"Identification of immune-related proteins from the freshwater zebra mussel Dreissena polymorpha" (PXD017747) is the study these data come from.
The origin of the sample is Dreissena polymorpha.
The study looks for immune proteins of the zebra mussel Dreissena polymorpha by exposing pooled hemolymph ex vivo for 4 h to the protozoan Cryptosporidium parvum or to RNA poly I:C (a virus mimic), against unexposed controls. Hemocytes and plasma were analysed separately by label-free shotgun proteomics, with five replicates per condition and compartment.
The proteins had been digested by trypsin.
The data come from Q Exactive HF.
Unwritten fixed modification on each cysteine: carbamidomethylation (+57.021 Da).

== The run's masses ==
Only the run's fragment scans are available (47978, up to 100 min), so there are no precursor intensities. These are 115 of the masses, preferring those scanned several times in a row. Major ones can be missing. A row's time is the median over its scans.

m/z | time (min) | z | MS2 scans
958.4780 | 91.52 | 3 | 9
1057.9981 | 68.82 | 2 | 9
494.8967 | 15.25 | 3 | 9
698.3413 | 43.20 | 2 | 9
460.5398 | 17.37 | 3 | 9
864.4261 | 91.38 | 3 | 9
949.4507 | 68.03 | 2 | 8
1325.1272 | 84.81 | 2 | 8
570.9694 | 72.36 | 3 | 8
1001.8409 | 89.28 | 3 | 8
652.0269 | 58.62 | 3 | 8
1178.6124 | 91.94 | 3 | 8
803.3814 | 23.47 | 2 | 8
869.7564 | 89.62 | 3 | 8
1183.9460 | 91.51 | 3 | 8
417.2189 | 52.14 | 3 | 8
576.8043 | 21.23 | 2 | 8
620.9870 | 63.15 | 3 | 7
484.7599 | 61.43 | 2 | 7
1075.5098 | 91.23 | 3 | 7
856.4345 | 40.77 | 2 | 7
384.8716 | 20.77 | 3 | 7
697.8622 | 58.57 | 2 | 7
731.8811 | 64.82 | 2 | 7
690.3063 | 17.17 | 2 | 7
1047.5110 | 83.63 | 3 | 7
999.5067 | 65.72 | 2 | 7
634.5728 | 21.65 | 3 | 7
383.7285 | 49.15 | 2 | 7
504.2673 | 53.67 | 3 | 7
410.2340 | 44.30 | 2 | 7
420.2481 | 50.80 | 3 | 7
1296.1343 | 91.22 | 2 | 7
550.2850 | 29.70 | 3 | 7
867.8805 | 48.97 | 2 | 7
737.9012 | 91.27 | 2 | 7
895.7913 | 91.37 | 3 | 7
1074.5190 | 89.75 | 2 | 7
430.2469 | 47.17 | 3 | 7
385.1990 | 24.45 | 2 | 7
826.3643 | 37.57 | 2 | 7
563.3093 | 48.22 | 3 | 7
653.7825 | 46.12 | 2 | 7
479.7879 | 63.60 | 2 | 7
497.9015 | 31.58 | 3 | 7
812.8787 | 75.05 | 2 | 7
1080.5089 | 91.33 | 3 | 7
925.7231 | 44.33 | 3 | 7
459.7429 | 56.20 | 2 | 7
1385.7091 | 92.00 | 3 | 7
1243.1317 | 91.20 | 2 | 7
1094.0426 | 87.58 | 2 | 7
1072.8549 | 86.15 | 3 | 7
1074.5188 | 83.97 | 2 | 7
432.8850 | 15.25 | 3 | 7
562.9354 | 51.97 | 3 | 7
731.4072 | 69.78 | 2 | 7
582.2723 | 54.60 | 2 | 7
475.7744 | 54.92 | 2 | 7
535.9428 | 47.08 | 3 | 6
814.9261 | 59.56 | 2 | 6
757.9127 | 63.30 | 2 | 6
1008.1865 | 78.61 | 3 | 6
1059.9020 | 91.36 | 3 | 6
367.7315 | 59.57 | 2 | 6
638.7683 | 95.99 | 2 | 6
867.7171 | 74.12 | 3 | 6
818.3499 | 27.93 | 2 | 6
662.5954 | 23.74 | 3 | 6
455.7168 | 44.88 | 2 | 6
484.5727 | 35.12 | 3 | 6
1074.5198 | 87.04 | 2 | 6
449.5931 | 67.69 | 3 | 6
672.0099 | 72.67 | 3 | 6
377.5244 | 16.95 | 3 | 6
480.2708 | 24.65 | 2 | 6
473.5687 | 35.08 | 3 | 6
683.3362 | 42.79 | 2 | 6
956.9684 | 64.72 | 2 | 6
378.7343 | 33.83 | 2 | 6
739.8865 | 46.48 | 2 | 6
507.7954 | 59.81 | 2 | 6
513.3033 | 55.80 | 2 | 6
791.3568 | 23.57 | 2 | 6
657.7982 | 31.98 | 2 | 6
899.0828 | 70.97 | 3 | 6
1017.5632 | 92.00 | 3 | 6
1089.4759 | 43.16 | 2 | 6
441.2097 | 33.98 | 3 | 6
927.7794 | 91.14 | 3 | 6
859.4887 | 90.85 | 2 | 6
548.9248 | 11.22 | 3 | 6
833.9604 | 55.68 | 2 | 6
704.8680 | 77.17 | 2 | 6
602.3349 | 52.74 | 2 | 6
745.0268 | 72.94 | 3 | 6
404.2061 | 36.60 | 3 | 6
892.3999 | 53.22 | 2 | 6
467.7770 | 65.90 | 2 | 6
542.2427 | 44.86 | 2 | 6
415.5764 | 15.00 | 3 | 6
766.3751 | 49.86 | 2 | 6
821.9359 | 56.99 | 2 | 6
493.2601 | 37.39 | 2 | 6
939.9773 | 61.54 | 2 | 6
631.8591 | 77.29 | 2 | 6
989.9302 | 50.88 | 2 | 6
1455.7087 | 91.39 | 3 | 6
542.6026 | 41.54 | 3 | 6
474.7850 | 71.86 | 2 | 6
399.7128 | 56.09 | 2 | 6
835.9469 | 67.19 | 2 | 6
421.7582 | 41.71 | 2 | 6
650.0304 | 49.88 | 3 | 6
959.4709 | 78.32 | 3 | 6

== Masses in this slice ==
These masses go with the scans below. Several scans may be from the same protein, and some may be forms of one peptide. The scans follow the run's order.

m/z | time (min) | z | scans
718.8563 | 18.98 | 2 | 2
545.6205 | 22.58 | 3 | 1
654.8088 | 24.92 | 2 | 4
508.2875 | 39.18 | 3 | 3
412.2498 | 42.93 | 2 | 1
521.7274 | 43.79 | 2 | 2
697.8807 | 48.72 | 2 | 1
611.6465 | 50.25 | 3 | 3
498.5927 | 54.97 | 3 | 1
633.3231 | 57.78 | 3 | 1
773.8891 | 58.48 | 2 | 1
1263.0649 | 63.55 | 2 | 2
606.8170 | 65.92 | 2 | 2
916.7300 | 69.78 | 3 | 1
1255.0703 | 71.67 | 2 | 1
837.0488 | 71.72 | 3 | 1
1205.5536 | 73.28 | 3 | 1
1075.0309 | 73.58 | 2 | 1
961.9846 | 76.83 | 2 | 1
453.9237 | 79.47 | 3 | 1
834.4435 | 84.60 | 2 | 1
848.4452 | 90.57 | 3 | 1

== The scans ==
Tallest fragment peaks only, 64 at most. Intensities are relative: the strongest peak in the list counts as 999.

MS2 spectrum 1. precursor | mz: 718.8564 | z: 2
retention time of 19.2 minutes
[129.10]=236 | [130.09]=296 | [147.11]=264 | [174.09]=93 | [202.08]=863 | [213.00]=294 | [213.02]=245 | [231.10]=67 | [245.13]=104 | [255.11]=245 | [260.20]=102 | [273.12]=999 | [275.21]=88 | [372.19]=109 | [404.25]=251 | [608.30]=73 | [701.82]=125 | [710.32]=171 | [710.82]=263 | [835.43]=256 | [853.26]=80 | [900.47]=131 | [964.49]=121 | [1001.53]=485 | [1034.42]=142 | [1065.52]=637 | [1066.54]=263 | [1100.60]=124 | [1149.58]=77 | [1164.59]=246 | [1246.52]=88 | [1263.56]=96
Best hit: NSAVTEVQGM(ox)EKK
How sure: confident
From: Apple domain-containing protein (DPMN_079642, A0A9D4BQ93)
Interpreted peaks: 147.11 y1+, 275.21 y2+, 404.25 y3+, 608.30 y5+, 835.43 y7+, 964.49 y8+, 1065.52 y9+, 1164.59 y10+, 202.08 b2+, 273.12 b3+, 372.19 b4+, 129.10 y1-H2O+, 130.09 y1-NH3+, 1001.53 y9-CH4SO+, 1100.60 y10-CH4SO+, 255.11 b3-H2O+, 174.09 a2+, 245.13 a3+, 231.10 internal TE

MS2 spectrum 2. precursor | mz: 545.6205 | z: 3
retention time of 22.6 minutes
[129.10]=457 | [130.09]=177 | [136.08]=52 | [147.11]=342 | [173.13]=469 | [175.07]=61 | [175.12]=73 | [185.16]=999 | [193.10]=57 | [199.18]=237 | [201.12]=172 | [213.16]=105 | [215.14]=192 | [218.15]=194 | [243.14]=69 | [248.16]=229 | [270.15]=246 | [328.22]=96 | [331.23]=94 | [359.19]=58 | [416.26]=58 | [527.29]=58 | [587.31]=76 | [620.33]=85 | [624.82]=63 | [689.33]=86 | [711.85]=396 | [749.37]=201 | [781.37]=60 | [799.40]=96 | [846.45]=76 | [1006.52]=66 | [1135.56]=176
Best hit: VISSIEEKEKDETK
How sure: confident
From: 14-3-3 domain-containing protein (DPMN_062437, A0A9D4C8W1)
Interpreted peaks: 147.11 y1+, 248.16 y2+, 620.33 y5+, 749.37 y6+, 1006.52 y8+, 1135.56 y9+, 624.82 y10++, 711.85 y12++, 213.16 b2+, 129.10 y1-H2O+, 130.09 y1-NH3+, 359.19 y3-H2O+, 185.16 a2+, 173.13 internal IS-CO, 175.07 internal SS, 201.12 internal IS, 215.14 internal IE-CO, 243.14 internal IE

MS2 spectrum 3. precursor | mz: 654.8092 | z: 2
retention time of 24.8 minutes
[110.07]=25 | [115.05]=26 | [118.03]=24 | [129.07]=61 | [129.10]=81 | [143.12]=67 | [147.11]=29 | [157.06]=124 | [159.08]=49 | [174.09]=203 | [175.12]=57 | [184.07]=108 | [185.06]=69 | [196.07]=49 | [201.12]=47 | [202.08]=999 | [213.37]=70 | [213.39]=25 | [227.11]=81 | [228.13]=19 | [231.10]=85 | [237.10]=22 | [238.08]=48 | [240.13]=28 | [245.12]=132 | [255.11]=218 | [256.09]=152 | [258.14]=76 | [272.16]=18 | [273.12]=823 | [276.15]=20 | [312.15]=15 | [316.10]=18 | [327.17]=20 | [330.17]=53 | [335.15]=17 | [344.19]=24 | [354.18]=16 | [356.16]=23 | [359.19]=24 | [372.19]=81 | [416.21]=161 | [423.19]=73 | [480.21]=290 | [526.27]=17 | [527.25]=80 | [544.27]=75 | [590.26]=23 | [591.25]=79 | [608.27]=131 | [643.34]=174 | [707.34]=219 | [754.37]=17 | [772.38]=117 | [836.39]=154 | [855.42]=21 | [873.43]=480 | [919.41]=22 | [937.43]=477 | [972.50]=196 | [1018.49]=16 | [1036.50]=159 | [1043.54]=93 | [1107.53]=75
Compared with scan 1, the neutral mass is about 128.09 Da lighter. The peaks in common include that scan's b2+, b3+, b4+ and y1+. Shifted by that mass: scan 1's y3+ to 276.15 (y2+ here), y5+ to 480.21 (y4+ here), y7+ to 707.34 (y6+ here), y8+ to 836.39 (y7+ here), y9+ to 937.43 (y8+ here).
Best hit: NSAVTEVQGM(ox)EK
How sure: confident
From: Apple domain-containing protein (DPMN_079642, A0A9D4BQ93)
Interpreted peaks: 147.11 y1+, 276.15 y2+, 423.19 y3+, 480.21 y4+, 608.27 y5+, 707.34 y6+, 354.18 y6++, 836.39 y7+, 937.43 y8+, 1036.50 y9+, 1107.53 y10+, 202.08 b2+, 273.12 b3+, 372.19 b4+, 129.10 y1-H2O+, 258.14 y2-H2O+, 359.19 y3-CH4SO+, 416.21 y4-CH4SO+, 544.27 y5-CH4SO+, 590.26 y5-H2O+, 591.25 y5-NH3+, 643.34 y6-CH4SO+, 772.38 y7-CH4SO+, 873.43 y8-CH4SO+, 919.41 y8-H2O+, 972.50 y9-CH4SO+, 1018.49 y9-H2O+, 1043.54 y10-CH4SO+, 184.07 b2-H2O+, 185.06 b2-NH3+, 255.11 b3-H2O+, 256.09 b3-NH3+, 174.09 a2+, 245.12 a3+, 344.19 a4+, 159.08 internal SA, 201.12 internal VT, 228.13 internal VQ, 231.10 internal TE, 272.16 internal AVT, 312.15 internal VTE-H2O, 330.17 internal VTE

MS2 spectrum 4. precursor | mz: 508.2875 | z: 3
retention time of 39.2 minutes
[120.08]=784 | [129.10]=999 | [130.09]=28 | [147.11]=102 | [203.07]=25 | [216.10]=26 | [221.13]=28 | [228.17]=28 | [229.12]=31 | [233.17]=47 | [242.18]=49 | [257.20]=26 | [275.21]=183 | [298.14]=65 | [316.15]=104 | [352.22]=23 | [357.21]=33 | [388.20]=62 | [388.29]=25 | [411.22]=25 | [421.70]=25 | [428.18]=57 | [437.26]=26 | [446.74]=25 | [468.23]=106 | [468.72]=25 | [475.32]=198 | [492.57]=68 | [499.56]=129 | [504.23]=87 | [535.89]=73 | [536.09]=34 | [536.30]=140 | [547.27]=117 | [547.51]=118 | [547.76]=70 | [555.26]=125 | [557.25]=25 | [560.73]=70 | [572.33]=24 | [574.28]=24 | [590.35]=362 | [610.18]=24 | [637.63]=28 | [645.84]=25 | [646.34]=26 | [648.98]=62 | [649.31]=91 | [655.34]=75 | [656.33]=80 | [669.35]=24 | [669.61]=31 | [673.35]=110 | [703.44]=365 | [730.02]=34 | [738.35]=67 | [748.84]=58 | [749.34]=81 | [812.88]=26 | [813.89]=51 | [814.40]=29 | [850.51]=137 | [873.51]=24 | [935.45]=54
Best hit: VKETNTFIDSLKK
How sure: confident
From: a variant or close relative of Apple domain-containing protein (DPMN_079642, A0A9D4BQ93)
Interpreted peaks: 147.11 y1+, 275.21 y2+, 388.29 y3+, 475.32 y4+, 590.35 y5+, 703.44 y6+, 352.22 y6++, 850.51 y7+, 228.17 b2+, 357.21 b3+, 673.35 b6+, 129.10 y1-H2O+, 130.09 y1-NH3+, 257.20 y2-H2O+, 655.34 b6-H2O+, 656.33 b6-NH3+, 203.07 internal DS, 216.10 internal TN, 229.12 internal ID, 242.18 internal LK, 298.14 internal IDS-H2O, 316.15 internal IDS, 120.08 imm. F

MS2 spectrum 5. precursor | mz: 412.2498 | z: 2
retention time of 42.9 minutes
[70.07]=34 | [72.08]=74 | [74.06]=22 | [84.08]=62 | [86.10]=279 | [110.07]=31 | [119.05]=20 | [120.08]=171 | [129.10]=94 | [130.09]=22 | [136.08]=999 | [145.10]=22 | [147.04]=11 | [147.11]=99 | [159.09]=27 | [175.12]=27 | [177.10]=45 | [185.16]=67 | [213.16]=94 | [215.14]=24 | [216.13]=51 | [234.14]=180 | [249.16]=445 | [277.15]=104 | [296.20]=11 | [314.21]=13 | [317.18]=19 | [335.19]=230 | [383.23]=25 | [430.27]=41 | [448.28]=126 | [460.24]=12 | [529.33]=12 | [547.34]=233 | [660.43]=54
Best hit: YLVLTSK
How sure: confident
From: alpha-L-fucosidase (DPMN_150076, A0A9D4J5Y6)
Interpreted peaks: 147.11 y1+, 234.14 y2+, 335.19 y3+, 448.28 y4+, 547.34 y5+, 660.43 y6+, 277.15 b2+, 129.10 y1-H2O+, 130.09 y1-NH3+, 216.13 y2-H2O+, 317.18 y3-H2O+, 430.27 y4-H2O+, 529.33 y5-H2O+, 249.16 a2+, 215.14 internal LT, 296.20 internal VLT-H2O, 314.21 internal VLT, 72.08 imm. V, 74.06 imm. T, 84.08 imm. K-NH3, 86.10 imm. L/I, 136.08 imm. Y

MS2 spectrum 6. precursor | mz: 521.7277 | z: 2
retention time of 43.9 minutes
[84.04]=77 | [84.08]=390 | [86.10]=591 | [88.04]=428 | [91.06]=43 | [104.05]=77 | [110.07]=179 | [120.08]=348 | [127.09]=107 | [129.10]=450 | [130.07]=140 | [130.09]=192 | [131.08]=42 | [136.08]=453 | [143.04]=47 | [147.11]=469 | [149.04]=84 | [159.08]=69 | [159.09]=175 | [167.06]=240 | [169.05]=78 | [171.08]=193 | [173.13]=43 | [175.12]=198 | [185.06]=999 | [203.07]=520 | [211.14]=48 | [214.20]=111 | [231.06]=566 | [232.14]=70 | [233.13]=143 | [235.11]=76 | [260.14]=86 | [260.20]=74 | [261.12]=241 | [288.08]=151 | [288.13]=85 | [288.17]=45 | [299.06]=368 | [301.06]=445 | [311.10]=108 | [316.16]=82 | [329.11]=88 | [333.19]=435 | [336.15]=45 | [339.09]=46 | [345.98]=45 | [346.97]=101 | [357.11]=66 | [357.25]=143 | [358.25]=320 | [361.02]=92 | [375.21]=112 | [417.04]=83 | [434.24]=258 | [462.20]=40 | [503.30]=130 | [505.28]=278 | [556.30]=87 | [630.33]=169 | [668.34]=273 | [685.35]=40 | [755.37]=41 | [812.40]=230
Best hit: DDGSYATWK
How sure: likely
Interpreted peaks: 147.11 y1+, 333.19 y2+, 434.24 y3+, 505.28 y4+, 668.34 y5+, 755.37 y6+, 812.40 y7+, 231.06 b2+, 288.08 b3+, 129.10 y1-H2O+, 130.09 y1-NH3+, 316.16 y2-NH3+, 357.11 b4-H2O+, 88.04 a1+, 203.07 a2+, 336.15 internal YAT, 84.08 imm. K-NH3, 136.08 imm. Y, 159.09 imm. W

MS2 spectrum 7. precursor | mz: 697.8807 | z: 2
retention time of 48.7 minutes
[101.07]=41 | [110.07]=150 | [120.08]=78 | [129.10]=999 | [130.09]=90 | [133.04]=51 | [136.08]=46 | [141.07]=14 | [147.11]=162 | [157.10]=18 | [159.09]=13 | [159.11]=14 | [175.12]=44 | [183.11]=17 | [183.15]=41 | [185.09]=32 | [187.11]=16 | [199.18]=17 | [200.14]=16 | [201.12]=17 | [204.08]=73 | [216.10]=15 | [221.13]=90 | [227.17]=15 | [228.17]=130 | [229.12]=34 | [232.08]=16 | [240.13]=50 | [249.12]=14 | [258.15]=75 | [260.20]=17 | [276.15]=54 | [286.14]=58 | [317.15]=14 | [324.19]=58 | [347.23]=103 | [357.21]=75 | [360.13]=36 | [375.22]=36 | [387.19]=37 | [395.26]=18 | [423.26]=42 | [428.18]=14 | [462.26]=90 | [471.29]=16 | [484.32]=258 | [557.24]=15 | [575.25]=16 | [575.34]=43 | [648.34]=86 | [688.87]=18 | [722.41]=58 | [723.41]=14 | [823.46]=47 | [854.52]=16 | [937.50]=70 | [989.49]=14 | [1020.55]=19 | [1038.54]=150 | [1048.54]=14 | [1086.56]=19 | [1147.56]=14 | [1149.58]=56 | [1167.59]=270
Relative to scan 4, the neutral mass is about 128.09 Da lighter. Recurring here: that scan's b2+, b3+ and y1+. Moved by the same mass: that scan's y3+ to 260.20 (y2+ here), y4+ to 347.23 (y3+ here), y5+ to 462.26 (y4+ here), y6+ to 575.34 (y5+ here), y7+ to 722.41 (y6+ here).
Best hit: VKETNTFIDSLK
How sure: confident
From: a variant or close relative of Apple domain-containing protein (DPMN_079642, A0A9D4BQ93)
Interpreted peaks: 147.11 y1+, 260.20 y2+, 347.23 y3+, 462.26 y4+, 575.34 y5+, 722.41 y6+, 823.46 y7+, 937.50 y8+, 1038.54 y9+, 1167.59 y10+, 648.34 y11++, 228.17 b2+, 357.21 b3+, 1048.54 b9+, 129.10 y1-H2O+, 130.09 y1-NH3+, 1020.55 y9-H2O+, 1149.58 y10-H2O+, 688.87 precursor-H2O++, 317.15 internal TNT, 120.08 imm. F

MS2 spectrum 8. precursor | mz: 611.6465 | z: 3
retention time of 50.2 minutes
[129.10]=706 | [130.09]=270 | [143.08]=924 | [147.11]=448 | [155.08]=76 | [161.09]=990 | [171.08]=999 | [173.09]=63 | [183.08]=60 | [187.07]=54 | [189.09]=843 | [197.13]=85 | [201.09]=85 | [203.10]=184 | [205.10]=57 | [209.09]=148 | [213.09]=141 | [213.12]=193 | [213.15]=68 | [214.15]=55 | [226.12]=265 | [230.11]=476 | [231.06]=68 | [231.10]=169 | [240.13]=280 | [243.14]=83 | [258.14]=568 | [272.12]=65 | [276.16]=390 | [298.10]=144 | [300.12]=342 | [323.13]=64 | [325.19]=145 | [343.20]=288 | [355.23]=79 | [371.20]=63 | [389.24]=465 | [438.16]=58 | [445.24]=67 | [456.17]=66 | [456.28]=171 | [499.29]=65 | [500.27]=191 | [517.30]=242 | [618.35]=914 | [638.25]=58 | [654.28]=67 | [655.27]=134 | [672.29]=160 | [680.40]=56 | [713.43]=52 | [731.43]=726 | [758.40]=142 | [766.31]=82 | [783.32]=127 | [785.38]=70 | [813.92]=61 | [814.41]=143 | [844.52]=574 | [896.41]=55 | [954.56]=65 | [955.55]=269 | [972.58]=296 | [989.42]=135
Best hit: STEADDNKQLLTQLEK
How sure: confident
From: Apple domain-containing protein (DPMN_079642, A0A9D4BQ93)
Interpreted peaks: 147.11 y1+, 276.16 y2+, 389.24 y3+, 517.30 y4+, 618.35 y5+, 731.43 y6+, 844.52 y7+, 972.58 y8+, 758.40 y13++, 189.09 b2+, 989.42 b9+, 129.10 y1-H2O+, 130.09 y1-NH3+, 258.14 y2-H2O+, 499.29 y4-H2O+, 500.27 y4-NH3+, 713.43 y6-H2O+, 954.56 y8-H2O+, 955.55 y8-NH3+, 813.92 y14-H2O++, 814.41 y14-NH3++, 171.08 b2-H2O+, 300.12 b3-H2O+, 161.09 a2+, 173.09 internal EA-CO, 183.08 internal EA-H2O, 187.07 internal AD, 201.09 internal EA, 203.10 internal TE-CO, 213.09 internal TE-H2O, 230.11 internal TQ, 231.06 internal DD, 231.10 internal TE, 243.14 internal NK, 325.19 internal LTQ-H2O, 343.20 internal LTQ, 355.23 internal QLL, 456.28 internal QLLT

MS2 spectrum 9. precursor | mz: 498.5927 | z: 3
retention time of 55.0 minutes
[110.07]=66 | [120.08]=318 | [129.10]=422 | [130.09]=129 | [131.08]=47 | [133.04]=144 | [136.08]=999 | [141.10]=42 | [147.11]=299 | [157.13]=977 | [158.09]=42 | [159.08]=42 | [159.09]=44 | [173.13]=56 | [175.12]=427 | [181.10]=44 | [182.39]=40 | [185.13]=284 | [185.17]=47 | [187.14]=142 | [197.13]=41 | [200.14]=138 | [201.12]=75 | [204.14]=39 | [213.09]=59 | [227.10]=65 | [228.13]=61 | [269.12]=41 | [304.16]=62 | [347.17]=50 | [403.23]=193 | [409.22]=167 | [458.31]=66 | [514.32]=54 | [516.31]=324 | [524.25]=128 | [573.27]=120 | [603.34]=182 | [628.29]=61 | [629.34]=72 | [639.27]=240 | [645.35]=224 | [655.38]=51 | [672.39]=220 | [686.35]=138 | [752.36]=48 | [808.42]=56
Best hit: KAM(ox)PELYELVER
How sure: confident
From: alpha-L-fucosidase (DPMN_150076, A0A9D4J5Y6)
Interpreted peaks: 175.12 y1+, 304.16 y2+, 403.23 y3+, 516.31 y4+, 645.35 y5+, 808.42 y6+, 200.14 b2+, 347.17 b3+, 573.27 b5+, 686.35 b6+, 158.09 y1-NH3+, 136.08 imm. Y

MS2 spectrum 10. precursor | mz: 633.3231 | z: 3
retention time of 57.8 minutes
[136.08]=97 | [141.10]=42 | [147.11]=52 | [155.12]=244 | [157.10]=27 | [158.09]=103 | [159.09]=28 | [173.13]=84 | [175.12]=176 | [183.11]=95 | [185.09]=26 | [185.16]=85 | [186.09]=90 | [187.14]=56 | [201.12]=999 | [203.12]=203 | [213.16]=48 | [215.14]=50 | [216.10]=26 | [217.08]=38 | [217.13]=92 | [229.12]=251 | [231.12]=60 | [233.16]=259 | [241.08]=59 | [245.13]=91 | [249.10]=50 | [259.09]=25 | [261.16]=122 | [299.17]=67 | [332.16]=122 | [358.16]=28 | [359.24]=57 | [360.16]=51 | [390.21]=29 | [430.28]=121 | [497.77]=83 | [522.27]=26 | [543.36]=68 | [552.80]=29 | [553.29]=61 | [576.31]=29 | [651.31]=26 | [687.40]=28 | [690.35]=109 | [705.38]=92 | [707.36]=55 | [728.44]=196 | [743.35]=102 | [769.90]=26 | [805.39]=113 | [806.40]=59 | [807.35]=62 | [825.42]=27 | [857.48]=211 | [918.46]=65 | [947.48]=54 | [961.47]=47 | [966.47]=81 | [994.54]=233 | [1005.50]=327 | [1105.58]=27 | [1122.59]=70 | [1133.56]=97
Best hit: DLEESSLQHEGQIAALR picked at isotope +2
How sure: confident
From: Myosin tail domain-containing protein (DPMN_036197, A0A9D4MAI0)
Interpreted peaks: 175.12 y1+, 359.24 y3+, 430.28 y4+, 543.36 y5+, 728.44 y7+, 857.48 y8+, 994.54 y9+, 497.77 y9++, 1122.59 y10+, 705.38 y13++, 769.90 y14++, 229.12 b2+, 358.16 b3+, 158.09 y1-NH3+, 1105.58 y10-NH3+, 552.80 y10-H2O++, 553.29 y10-NH3++, 825.42 y15-H2O++, 201.12 a2+, 186.09 internal GQ, 217.08 internal ES, 241.08 internal EE-H2O, 259.09 internal EE, 299.17 internal GQI

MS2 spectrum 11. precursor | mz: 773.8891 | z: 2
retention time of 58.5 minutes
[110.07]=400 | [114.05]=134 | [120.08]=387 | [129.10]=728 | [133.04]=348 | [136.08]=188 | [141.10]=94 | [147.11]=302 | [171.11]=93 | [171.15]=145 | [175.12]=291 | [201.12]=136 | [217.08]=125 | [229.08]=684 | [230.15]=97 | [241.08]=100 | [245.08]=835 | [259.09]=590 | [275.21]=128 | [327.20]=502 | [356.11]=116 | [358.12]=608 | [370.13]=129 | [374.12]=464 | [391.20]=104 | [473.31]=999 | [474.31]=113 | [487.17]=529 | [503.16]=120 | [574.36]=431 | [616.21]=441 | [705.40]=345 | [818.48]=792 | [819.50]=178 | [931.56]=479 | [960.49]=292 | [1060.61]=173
Best hit: (ac)-ADEEEIIMTPTKK
How sure: confident
From: Winged helix-turn-helix domain-containing protein (DPMN_075896, A0A9D3YKH3)
Interpreted peaks: 147.11 y1+, 275.21 y2+, 473.31 y4+, 574.36 y5+, 705.40 y6+, 818.48 y7+, 931.56 y8+, 1060.61 y9+, 114.05 b1+, 229.08 b2+, 358.12 b3+, 487.17 b4+, 616.21 b5+, 129.10 y1-H2O+, 217.08 internal DE-CO, 230.15 internal TK, 241.08 internal EE-H2O, 245.08 internal DE, 259.09 internal EE, 327.20 internal PTK, 356.11 internal DEE-H2O, 374.12 internal DEE

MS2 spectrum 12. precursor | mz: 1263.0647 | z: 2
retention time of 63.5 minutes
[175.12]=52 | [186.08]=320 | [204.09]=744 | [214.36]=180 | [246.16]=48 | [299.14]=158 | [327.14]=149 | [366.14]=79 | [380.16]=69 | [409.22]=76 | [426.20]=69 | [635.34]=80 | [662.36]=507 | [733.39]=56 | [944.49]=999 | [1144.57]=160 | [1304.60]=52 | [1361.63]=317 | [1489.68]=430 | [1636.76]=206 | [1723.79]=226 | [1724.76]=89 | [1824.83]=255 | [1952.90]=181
Best hit: YYVM(ox)GATSFGAGCAEPNAPGVYAR
How sure: confident
From: Peptidase S1 domain-containing protein (DPMN_026703, A0A9D4RDS5)
Interpreted peaks: 175.12 y1+, 246.16 y2+, 409.22 y3+, 662.36 y6+, 733.39 y7+, 944.49 y9+, 1144.57 y11+, 1304.60 y12+, 1361.63 y13+, 1489.68 y15+, 1636.76 y16+, 1723.79 y17+, 1824.83 y18+, 1952.90 y20+, 327.14 b2+, 426.20 b3+, 299.14 a2+

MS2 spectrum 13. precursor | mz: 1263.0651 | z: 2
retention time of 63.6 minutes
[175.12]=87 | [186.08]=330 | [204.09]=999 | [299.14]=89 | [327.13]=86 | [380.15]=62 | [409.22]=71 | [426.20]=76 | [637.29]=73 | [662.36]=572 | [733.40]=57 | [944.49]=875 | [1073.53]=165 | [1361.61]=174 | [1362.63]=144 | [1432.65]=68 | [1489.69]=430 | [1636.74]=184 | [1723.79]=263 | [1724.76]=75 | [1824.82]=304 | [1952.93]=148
Same precursor as scan 12 and at about the same time. Shared peaks include scan 12's y7+, y9+, y13+, y15+, y16+, y17+, y18+ and y20+.
Best hit: YYVM(ox)GATSFGAGCAEPNAPGVYAR
How sure: confident
From: Peptidase S1 domain-containing protein (DPMN_026703, A0A9D4RDS5)
Interpreted peaks: 175.12 y1+, 409.22 y3+, 662.36 y6+, 733.40 y7+, 944.49 y9+, 1073.53 y10+, 1361.61 y13+, 1432.65 y14+, 1489.69 y15+, 1636.74 y16+, 1723.79 y17+, 1824.82 y18+, 1952.93 y20+, 327.13 b2+, 426.20 b3+, 299.14 a2+

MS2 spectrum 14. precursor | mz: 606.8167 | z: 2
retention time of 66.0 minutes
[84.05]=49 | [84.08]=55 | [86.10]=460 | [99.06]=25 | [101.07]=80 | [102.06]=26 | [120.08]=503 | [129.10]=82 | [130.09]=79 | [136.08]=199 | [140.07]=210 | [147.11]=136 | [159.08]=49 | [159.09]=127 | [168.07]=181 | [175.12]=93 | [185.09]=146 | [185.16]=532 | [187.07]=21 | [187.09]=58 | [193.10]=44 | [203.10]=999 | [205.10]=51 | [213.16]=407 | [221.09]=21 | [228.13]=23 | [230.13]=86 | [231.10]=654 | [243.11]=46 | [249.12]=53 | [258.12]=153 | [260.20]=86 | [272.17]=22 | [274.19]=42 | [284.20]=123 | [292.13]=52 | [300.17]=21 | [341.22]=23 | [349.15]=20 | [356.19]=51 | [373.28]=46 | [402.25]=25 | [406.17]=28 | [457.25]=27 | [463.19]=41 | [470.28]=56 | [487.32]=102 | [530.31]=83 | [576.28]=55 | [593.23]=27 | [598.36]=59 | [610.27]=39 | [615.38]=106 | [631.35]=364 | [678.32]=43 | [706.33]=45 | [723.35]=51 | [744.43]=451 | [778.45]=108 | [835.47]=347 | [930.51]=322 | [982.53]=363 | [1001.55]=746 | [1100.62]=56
Best hit: TEFGYQNLLK
How sure: confident
From: Peptidase S1 domain-containing protein (DPMN_026703, A0A9D4RDS5)
Interpreted peaks: 147.11 y1+, 260.20 y2+, 373.28 y3+, 487.32 y4+, 615.38 y5+, 778.45 y6+, 835.47 y7+, 982.53 y8+, 231.10 b2+, 129.10 y1-H2O+, 130.09 y1-NH3+, 598.36 y5-NH3+, 203.10 a2+, 193.10 internal GY-CO, 205.10 internal FG, 221.09 internal GY, 228.13 internal NL, 243.11 internal QN, 292.13 internal YQ, 341.22 internal NLL, 349.15 internal GYQ, 356.19 internal QNL, 406.17 internal YQN, 463.19 internal GYQN, 84.05 imm. E-H2O, 84.08 imm. K-NH3, 86.10 imm. L/I, 101.07 imm. Q, 102.06 imm. E, 120.08 imm. F, 136.08 imm. Y
Another precursor seems to contribute: IVAWLTQQVR/2 at m/z 607.36, with 175.12 y1+, 213.16 b2+, 274.19 y2+, 284.20 b3+, 402.25 y3+, 530.31 y4+, 631.35 y5+, 744.43 y6+, 930.51 y7+, 1001.55 y8+, 1100.62 y9+

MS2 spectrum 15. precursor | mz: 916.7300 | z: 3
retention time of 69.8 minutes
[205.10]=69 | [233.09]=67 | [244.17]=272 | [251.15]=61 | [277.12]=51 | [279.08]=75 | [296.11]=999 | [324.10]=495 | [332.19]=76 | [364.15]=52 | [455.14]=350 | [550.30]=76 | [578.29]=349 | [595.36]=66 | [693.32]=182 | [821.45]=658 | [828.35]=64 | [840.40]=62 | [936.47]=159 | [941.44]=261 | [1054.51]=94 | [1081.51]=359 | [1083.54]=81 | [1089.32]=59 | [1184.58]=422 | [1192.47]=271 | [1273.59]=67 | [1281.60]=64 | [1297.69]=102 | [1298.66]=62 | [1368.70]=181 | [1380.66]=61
Best hit: CYMTCNDSGYQAITFDPETHLPK
How sure: confident
From: Dihydropyrimidine dehydrogenase [NADP(+)] (DPMN_064055, A0A9D4CCY5)
Interpreted peaks: 244.17 y2+, 595.36 y5+, 821.45 y7+, 936.47 y8+, 1083.54 y9+, 1184.58 y10+, 1297.69 y11+, 1368.70 y12+, 324.10 b2+, 455.14 b3+, 1089.32 b9+, 296.11 a2+, 233.09 internal MT, 251.15 internal HL, 364.15 internal TFD, 578.29 internal PETHL

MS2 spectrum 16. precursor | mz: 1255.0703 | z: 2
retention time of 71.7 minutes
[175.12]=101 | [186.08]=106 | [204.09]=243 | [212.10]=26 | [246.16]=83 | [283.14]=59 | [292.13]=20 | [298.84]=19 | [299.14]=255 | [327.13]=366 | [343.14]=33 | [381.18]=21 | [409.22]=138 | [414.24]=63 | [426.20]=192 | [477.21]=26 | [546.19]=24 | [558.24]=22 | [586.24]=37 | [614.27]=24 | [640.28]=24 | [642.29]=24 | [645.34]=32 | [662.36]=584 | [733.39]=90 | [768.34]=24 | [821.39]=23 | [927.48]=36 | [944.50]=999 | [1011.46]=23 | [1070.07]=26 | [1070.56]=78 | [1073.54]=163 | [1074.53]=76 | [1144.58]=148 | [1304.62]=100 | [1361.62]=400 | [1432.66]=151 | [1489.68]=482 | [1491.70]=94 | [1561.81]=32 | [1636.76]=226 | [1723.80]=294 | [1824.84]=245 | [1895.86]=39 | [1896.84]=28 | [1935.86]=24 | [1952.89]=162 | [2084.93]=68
Compared with scan 12, the neutral mass is about 15.99 Da lighter. The peaks in common include scan 12's y11+, y12+, y13+, y15+, y16+, y17+, y18+ and y20+.
Best hit: YYVMGATSFGAGCAEPNAPGVYAR
How sure: confident
From: Peptidase S1 domain-containing protein (DPMN_026703, A0A9D4RDS5)
Interpreted peaks: 175.12 y1+, 246.16 y2+, 409.22 y3+, 662.36 y6+, 733.39 y7+, 944.50 y9+, 1073.54 y10+, 1144.58 y11+, 1304.62 y12+, 1361.62 y13+, 1432.66 y14+, 1489.68 y15+, 1636.76 y16+, 1723.80 y17+, 1824.84 y18+, 1895.86 y19+, 1952.89 y20+, 327.13 b2+, 426.20 b3+, 614.27 b5+, 645.34 y6-NH3+, 927.48 y9-NH3+, 1935.86 y20-NH3+, 768.34 b7-H2O+, 299.14 a2+, 212.10 internal PN, 283.14 internal PNA, 292.13 internal SFG

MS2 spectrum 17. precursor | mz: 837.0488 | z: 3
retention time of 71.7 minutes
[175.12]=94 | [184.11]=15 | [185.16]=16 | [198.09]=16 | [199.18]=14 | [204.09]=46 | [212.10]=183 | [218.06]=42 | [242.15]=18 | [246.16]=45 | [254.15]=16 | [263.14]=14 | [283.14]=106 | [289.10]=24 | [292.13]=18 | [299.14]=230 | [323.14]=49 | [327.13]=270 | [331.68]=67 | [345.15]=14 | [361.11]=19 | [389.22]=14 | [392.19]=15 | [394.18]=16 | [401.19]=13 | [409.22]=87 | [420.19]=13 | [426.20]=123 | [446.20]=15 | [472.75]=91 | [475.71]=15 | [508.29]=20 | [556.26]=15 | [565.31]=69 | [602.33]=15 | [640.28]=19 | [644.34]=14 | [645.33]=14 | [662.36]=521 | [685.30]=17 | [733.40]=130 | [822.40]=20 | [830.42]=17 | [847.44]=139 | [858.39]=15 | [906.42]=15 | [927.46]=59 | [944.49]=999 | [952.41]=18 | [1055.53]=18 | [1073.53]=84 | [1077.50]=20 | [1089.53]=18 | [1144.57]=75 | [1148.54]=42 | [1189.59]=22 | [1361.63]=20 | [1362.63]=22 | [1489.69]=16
The same neutral mass as scan 16, in a different charge state and at about the same time. The peaks in common include that scan's y3+, y6+, y7+, y9+, y10+, y11+, y13+ and y15+.
Best hit: YYVMGATSFGAGCAEPNAPGVYAR
How sure: confident
From: Peptidase S1 domain-containing protein (DPMN_026703, A0A9D4RDS5)
Interpreted peaks: 175.12 y1+, 246.16 y2+, 409.22 y3+, 508.29 y4+, 565.31 y5+, 662.36 y6+, 331.68 y6++, 733.40 y7+, 847.44 y8+, 944.49 y9+, 472.75 y9++, 1073.53 y10+, 1144.57 y11+, 1361.63 y13+, 1489.69 y15+, 327.13 b2+, 426.20 b3+, 685.30 b6+, 392.19 y3-NH3+, 645.33 y6-NH3+, 830.42 y8-NH3+, 927.46 y9-NH3+, 1055.53 y10-H2O+, 299.14 a2+, 184.11 internal PN-CO, 212.10 internal PN, 218.06 internal GC, 254.15 internal PGV, 263.14 internal YV, 283.14 internal PNA, 289.10 internal AGC, 292.13 internal SFG, 361.11 internal CAE, 1362.63 y13+ M+1

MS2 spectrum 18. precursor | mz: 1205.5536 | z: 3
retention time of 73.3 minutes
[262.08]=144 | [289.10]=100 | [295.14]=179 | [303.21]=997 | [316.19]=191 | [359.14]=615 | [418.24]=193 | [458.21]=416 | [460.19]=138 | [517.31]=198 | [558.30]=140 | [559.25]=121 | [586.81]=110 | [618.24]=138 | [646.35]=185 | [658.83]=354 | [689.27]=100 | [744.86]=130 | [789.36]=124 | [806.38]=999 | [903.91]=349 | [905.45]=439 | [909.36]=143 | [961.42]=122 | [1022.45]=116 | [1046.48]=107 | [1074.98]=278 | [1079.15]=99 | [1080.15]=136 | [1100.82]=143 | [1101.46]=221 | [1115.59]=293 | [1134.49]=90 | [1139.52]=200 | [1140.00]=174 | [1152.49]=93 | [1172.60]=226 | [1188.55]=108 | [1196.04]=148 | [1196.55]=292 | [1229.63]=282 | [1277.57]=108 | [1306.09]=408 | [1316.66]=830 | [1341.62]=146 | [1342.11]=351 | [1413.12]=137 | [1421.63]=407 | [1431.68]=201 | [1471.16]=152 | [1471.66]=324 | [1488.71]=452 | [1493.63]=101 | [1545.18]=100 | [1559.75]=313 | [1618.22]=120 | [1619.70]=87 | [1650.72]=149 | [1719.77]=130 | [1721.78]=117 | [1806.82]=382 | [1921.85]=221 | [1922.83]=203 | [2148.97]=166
Best hit: TLTPNM(ox)VCAGYLEGGIDSCAGDSGGPLVCEVDRK
How sure: probable
From: Peptidase S1 domain-containing protein (DPMN_026703, A0A9D4RDS5)
Interpreted peaks: 303.21 y2+, 418.24 y3+, 517.31 y4+, 646.35 y5+, 806.38 y6+, 905.45 y7+, 1115.59 y9+, 558.30 y9++, 1172.60 y10+, 586.81 y10++, 1229.63 y11+, 1316.66 y12+, 658.83 y12++, 1431.68 y13+, 1488.71 y14+, 744.86 y14++, 1559.75 y15+, 1719.77 y16+, 1806.82 y17+, 903.91 y17++, 1921.85 y18+, 961.42 y18++, 1046.48 y20++, 2148.97 y21+, 1074.98 y21++, 1139.52 y22++, 1196.04 y23++, 1277.57 y24++, 1306.09 y25++, 1341.62 y26++, 1421.63 y27++, 1471.16 y28++, 316.19 b3+, 789.36 y6-NH3+, 1413.12 y27-NH3++, 262.08 internal NM(ox), 289.10 internal CAG, 359.14 internal PNM(ox), 458.21 internal PNM(ox)V, 460.19 internal TPNM(ox), 618.24 internal PNM(ox)VC, 689.27 internal PNM(ox)VCA, 1196.55 y23++ M+1, 1342.11 y26++ M+1, 1471.66 y28++ M+1

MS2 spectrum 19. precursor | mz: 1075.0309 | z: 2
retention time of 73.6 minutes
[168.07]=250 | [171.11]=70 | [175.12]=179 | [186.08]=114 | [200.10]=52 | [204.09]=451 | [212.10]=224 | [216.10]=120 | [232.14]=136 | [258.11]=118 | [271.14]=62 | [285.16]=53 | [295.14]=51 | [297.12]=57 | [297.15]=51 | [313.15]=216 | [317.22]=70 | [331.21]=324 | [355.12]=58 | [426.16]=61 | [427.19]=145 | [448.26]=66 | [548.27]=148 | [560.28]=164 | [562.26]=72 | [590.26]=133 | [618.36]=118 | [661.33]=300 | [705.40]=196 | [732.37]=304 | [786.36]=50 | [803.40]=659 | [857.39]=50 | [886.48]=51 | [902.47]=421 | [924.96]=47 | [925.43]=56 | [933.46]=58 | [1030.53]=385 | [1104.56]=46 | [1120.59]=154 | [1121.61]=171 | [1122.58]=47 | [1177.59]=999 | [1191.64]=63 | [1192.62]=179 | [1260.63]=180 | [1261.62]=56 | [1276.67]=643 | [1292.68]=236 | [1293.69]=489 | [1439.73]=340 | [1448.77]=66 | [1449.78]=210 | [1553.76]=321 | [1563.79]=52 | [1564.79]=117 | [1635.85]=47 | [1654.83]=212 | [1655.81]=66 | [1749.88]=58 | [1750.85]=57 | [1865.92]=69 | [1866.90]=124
Best hit: AAQEGGADGVTATN(deam)TVSGLMGLK
How sure: likely
From: Dihydropyrimidine dehydrogenase [NADP(+)] (DPMN_064055, A0A9D4CCY5), if the peptide is right
Interpreted peaks: 317.22 y3+, 448.26 y4+, 618.36 y6+, 705.40 y7+, 1121.61 y11+, 1192.62 y12+, 1293.69 y13+, 1449.78 y15+, 1564.79 y16+, 1635.85 y17+, 1749.88 y19+, 271.14 b3+, 1104.56 y11-NH3+, 1276.67 y13-NH3+

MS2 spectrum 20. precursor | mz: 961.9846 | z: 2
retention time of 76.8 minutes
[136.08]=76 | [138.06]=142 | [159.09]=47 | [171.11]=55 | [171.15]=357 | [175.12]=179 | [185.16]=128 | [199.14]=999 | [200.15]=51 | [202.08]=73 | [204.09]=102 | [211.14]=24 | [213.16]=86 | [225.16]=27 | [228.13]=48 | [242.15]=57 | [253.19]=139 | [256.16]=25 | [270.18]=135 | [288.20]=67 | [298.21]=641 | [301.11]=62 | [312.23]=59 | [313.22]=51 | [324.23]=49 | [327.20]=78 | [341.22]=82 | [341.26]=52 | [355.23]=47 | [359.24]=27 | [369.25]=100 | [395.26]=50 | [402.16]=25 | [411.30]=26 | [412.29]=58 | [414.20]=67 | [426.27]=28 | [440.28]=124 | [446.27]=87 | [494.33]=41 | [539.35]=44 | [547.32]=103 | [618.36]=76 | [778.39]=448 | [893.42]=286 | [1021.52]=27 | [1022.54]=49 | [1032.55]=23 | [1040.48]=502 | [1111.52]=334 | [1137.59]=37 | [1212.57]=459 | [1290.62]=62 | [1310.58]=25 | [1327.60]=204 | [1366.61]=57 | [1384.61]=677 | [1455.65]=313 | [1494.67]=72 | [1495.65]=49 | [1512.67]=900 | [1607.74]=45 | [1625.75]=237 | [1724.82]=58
Best hit: VVVLGAGDTAFDCATSALR
How sure: confident
From: Dihydropyrimidine dehydrogenase [NADP(+)] (DPMN_064055, A0A9D4CCY5)
Interpreted peaks: 175.12 y1+, 288.20 y2+, 359.24 y3+, 446.27 y4+, 547.32 y5+, 618.36 y6+, 778.39 y7+, 893.42 y8+, 1040.48 y9+, 1111.52 y10+, 1212.57 y11+, 1327.60 y12+, 1384.61 y13+, 1455.65 y14+, 1512.67 y15+, 1625.75 y16+, 1724.82 y17+, 199.14 b2+, 298.21 b3+, 411.30 b4+, 539.35 b6+, 1310.58 y12-NH3+, 1366.61 y13-H2O+, 1494.67 y15-H2O+, 1495.65 y15-NH3+, 1607.74 y16-H2O+, 171.15 a2+, 171.11 internal LG, 185.16 internal VL-CO, 213.16 internal VL, 242.15 internal LGA, 270.18 internal VLG, 301.11 internal GAGD, 312.23 internal VVL, 341.22 internal VLGA, 369.25 internal VVLG, 200.15 b2+ M+1

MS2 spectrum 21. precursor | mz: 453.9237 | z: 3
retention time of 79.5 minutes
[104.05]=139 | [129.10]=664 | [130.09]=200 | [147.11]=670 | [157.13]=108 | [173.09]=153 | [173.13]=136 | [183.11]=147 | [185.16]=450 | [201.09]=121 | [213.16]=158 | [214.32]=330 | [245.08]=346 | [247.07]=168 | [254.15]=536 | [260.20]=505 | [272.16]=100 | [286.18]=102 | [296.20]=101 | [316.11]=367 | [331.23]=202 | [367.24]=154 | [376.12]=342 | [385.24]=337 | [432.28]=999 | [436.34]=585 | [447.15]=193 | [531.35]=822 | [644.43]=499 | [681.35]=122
Best hit: MDEAIGVIVTAIK
How sure: confident
From: Apple domain-containing protein (DPMN_079642, A0A9D4BQ93)
Interpreted peaks: 147.11 y1+, 260.20 y2+, 331.23 y3+, 432.28 y4+, 531.35 y5+, 644.43 y6+, 247.07 b2+, 376.12 b3+, 447.15 b4+, 129.10 y1-H2O+, 130.09 y1-NH3+, 173.09 internal TA, 185.16 internal VI-CO, 201.09 internal EA, 213.16 internal VI, 245.08 internal DE, 254.15 internal VTA-H2O, 272.16 internal VTA, 286.18 internal TAI, 316.11 internal DEA, 385.24 internal IVTA, 104.05 imm. M

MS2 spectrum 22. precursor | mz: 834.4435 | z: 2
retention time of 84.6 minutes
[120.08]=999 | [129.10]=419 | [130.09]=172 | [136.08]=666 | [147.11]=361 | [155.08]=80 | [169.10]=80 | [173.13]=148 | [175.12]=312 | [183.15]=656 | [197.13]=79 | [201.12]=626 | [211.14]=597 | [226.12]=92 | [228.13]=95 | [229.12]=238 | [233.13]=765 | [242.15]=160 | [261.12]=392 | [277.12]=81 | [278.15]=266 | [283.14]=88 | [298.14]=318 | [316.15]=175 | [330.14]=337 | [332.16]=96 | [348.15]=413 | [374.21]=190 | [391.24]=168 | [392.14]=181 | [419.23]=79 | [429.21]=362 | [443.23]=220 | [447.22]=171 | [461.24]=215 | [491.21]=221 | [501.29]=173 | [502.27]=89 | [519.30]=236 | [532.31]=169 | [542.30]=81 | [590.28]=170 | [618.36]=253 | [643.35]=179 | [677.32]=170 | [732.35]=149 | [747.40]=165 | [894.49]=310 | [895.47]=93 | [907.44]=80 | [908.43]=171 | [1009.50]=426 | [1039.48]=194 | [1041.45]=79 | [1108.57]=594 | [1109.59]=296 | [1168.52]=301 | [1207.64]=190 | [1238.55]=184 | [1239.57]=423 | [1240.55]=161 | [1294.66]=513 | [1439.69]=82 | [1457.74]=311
Best hit: LPYSVVDFEVQLMK
How sure: confident
From: Dihydropyrimidine dehydrogenase [NADP(+)] (DPMN_064055, A0A9D4CCY5)
Interpreted peaks: 147.11 y1+, 278.15 y2+, 391.24 y3+, 519.30 y4+, 618.36 y5+, 747.40 y6+, 894.49 y7+, 1009.50 y8+, 1108.57 y9+, 1207.64 y10+, 1294.66 y11+, 1457.74 y12+, 211.14 b2+, 374.21 b3+, 461.24 b4+, 129.10 y1-H2O+, 130.09 y1-NH3+, 261.12 y2-NH3+, 501.29 y4-H2O+, 502.27 y4-NH3+, 443.23 b4-H2O+, 542.30 b5-H2O+, 183.15 a2+, 201.12 internal EV-CO, 228.13 internal VQ, 229.12 internal EV, 242.15 internal QL, 277.12 internal FE, 330.14 internal PYS-H2O, 348.15 internal PYS, 392.14 internal DFE, 447.22 internal PYSV, 491.21 internal VDFE, 120.08 imm. F, 136.08 imm. Y

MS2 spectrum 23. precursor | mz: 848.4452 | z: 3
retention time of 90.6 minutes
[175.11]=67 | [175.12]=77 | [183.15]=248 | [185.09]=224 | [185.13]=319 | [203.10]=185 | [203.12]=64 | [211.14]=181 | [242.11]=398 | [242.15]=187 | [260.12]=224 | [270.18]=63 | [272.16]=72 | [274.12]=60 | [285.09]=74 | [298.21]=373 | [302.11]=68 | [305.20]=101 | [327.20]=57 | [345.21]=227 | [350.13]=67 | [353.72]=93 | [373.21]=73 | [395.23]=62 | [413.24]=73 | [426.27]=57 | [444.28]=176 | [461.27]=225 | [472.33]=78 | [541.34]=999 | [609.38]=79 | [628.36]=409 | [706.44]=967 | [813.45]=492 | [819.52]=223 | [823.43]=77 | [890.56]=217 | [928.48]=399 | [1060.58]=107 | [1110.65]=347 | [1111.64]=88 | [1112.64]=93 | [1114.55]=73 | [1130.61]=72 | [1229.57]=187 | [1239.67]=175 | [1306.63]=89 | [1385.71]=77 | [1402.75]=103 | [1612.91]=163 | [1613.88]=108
Best hit: ALLYIQGLEELADWDGQSPPTVK
How sure: probable
From: Dihydropyrimidine dehydrogenase [NADP(+)] (DPMN_064055, A0A9D4CCY5)
Interpreted peaks: 444.28 y4+, 541.34 y5+, 628.36 y6+, 813.45 y8+, 928.48 y9+, 1114.55 y10+, 1229.57 y11+, 185.13 b2+, 298.21 b3+, 461.27 b4+, 1130.61 b10+, 426.27 y4-H2O+, 395.23 internal PPTV

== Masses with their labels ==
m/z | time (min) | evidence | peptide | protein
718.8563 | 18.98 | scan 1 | NSAVTEVQGM(ox)EKK | Apple domain-containing protein (A0A9D4BQ93)
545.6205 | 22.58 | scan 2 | VISSIEEKEKDETK | 14-3-3 domain-containing protein (A0A9D4C8W1)
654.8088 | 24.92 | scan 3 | NSAVTEVQGM(ox)EK | Apple domain-containing protein (A0A9D4BQ93)
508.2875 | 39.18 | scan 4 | VKETNTFIDSLKK | a variant or close relative of Apple domain-containing protein (A0A9D4BQ93)
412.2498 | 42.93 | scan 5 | YLVLTSK | alpha-L-fucosidase (A0A9D4J5Y6)
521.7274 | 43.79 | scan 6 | DDGSYATWK (uncertain) | -
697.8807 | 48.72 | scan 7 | VKETNTFIDSLK | a variant or close relative of Apple domain-containing protein (A0A9D4BQ93)
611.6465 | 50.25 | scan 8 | STEADDNKQLLTQLEK | Apple domain-containing protein (A0A9D4BQ93)
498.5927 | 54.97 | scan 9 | KAM(ox)PELYELVER | alpha-L-fucosidase (A0A9D4J5Y6)
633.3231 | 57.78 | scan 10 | DLEESSLQHEGQIAALR picked at isotope +2 | Myosin tail domain-containing protein (A0A9D4MAI0)
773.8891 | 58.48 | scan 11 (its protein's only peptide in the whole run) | (ac)-ADEEEIIMTPTKK | Winged helix-turn-helix domain-containing protein (A0A9D3YKH3) (rests on one peptide)
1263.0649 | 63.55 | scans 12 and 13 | YYVM(ox)GATSFGAGCAEPNAPGVYAR | Peptidase S1 domain-containing protein (A0A9D4RDS5)
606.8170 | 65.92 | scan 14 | TEFGYQNLLK | Peptidase S1 domain-containing protein (A0A9D4RDS5)
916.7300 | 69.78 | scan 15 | CYMTCNDSGYQAITFDPETHLPK | Dihydropyrimidine dehydrogenase [NADP(+)] (A0A9D4CCY5)
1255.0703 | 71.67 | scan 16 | YYVMGATSFGAGCAEPNAPGVYAR | Peptidase S1 domain-containing protein (A0A9D4RDS5)
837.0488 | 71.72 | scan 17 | YYVMGATSFGAGCAEPNAPGVYAR | Peptidase S1 domain-containing protein (A0A9D4RDS5)
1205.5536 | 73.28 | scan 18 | TLTPNM(ox)VCAGYLEGGIDSCAGDSGGPLVCEVDRK | Peptidase S1 domain-containing protein (A0A9D4RDS5)
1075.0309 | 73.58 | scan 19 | AAQEGGADGVTATN(deam)TVSGLMGLK (uncertain) | Dihydropyrimidine dehydrogenase [NADP(+)] (A0A9D4CCY5), if the peptide is right
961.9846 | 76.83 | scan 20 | VVVLGAGDTAFDCATSALR | Dihydropyrimidine dehydrogenase [NADP(+)] (A0A9D4CCY5)
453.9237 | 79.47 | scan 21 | MDEAIGVIVTAIK | Apple domain-containing protein (A0A9D4BQ93)
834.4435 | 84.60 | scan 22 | LPYSVVDFEVQLMK | Dihydropyrimidine dehydrogenase [NADP(+)] (A0A9D4CCY5)
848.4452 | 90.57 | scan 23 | ALLYIQGLEELADWDGQSPPTVK | Dihydropyrimidine dehydrogenase [NADP(+)] (A0A9D4CCY5)

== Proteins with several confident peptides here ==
- Scans 1, 3, 4, 7, 8 and 21: 6 peptides of Apple domain-containing protein (DPMN_079642, A0A9D4BQ93) or of its close relatives.
- Scans 5 and 9: 2 peptides of alpha-L-fucosidase (DPMN_150076, A0A9D4J5Y6). These scans cover residues 101-107 and 181-192 of its 454 residues.
- Scans 12, 13, 14, 16, 17 and 18: 3 peptides of Peptidase S1 domain-containing protein (DPMN_026703, A0A9D4RDS5). These scans cover residues 130-139 and 157-214 of its 230 residues.
- Scans 15, 20, 22 and 23: 4 peptides of Dihydropyrimidine dehydrogenase [NADP(+)] (DPMN_064055, A0A9D4CCY5). These scans cover residues 236-249, 335-353, 836-858 and 960-982 of its 1033 residues. Scan 19 may belong here too.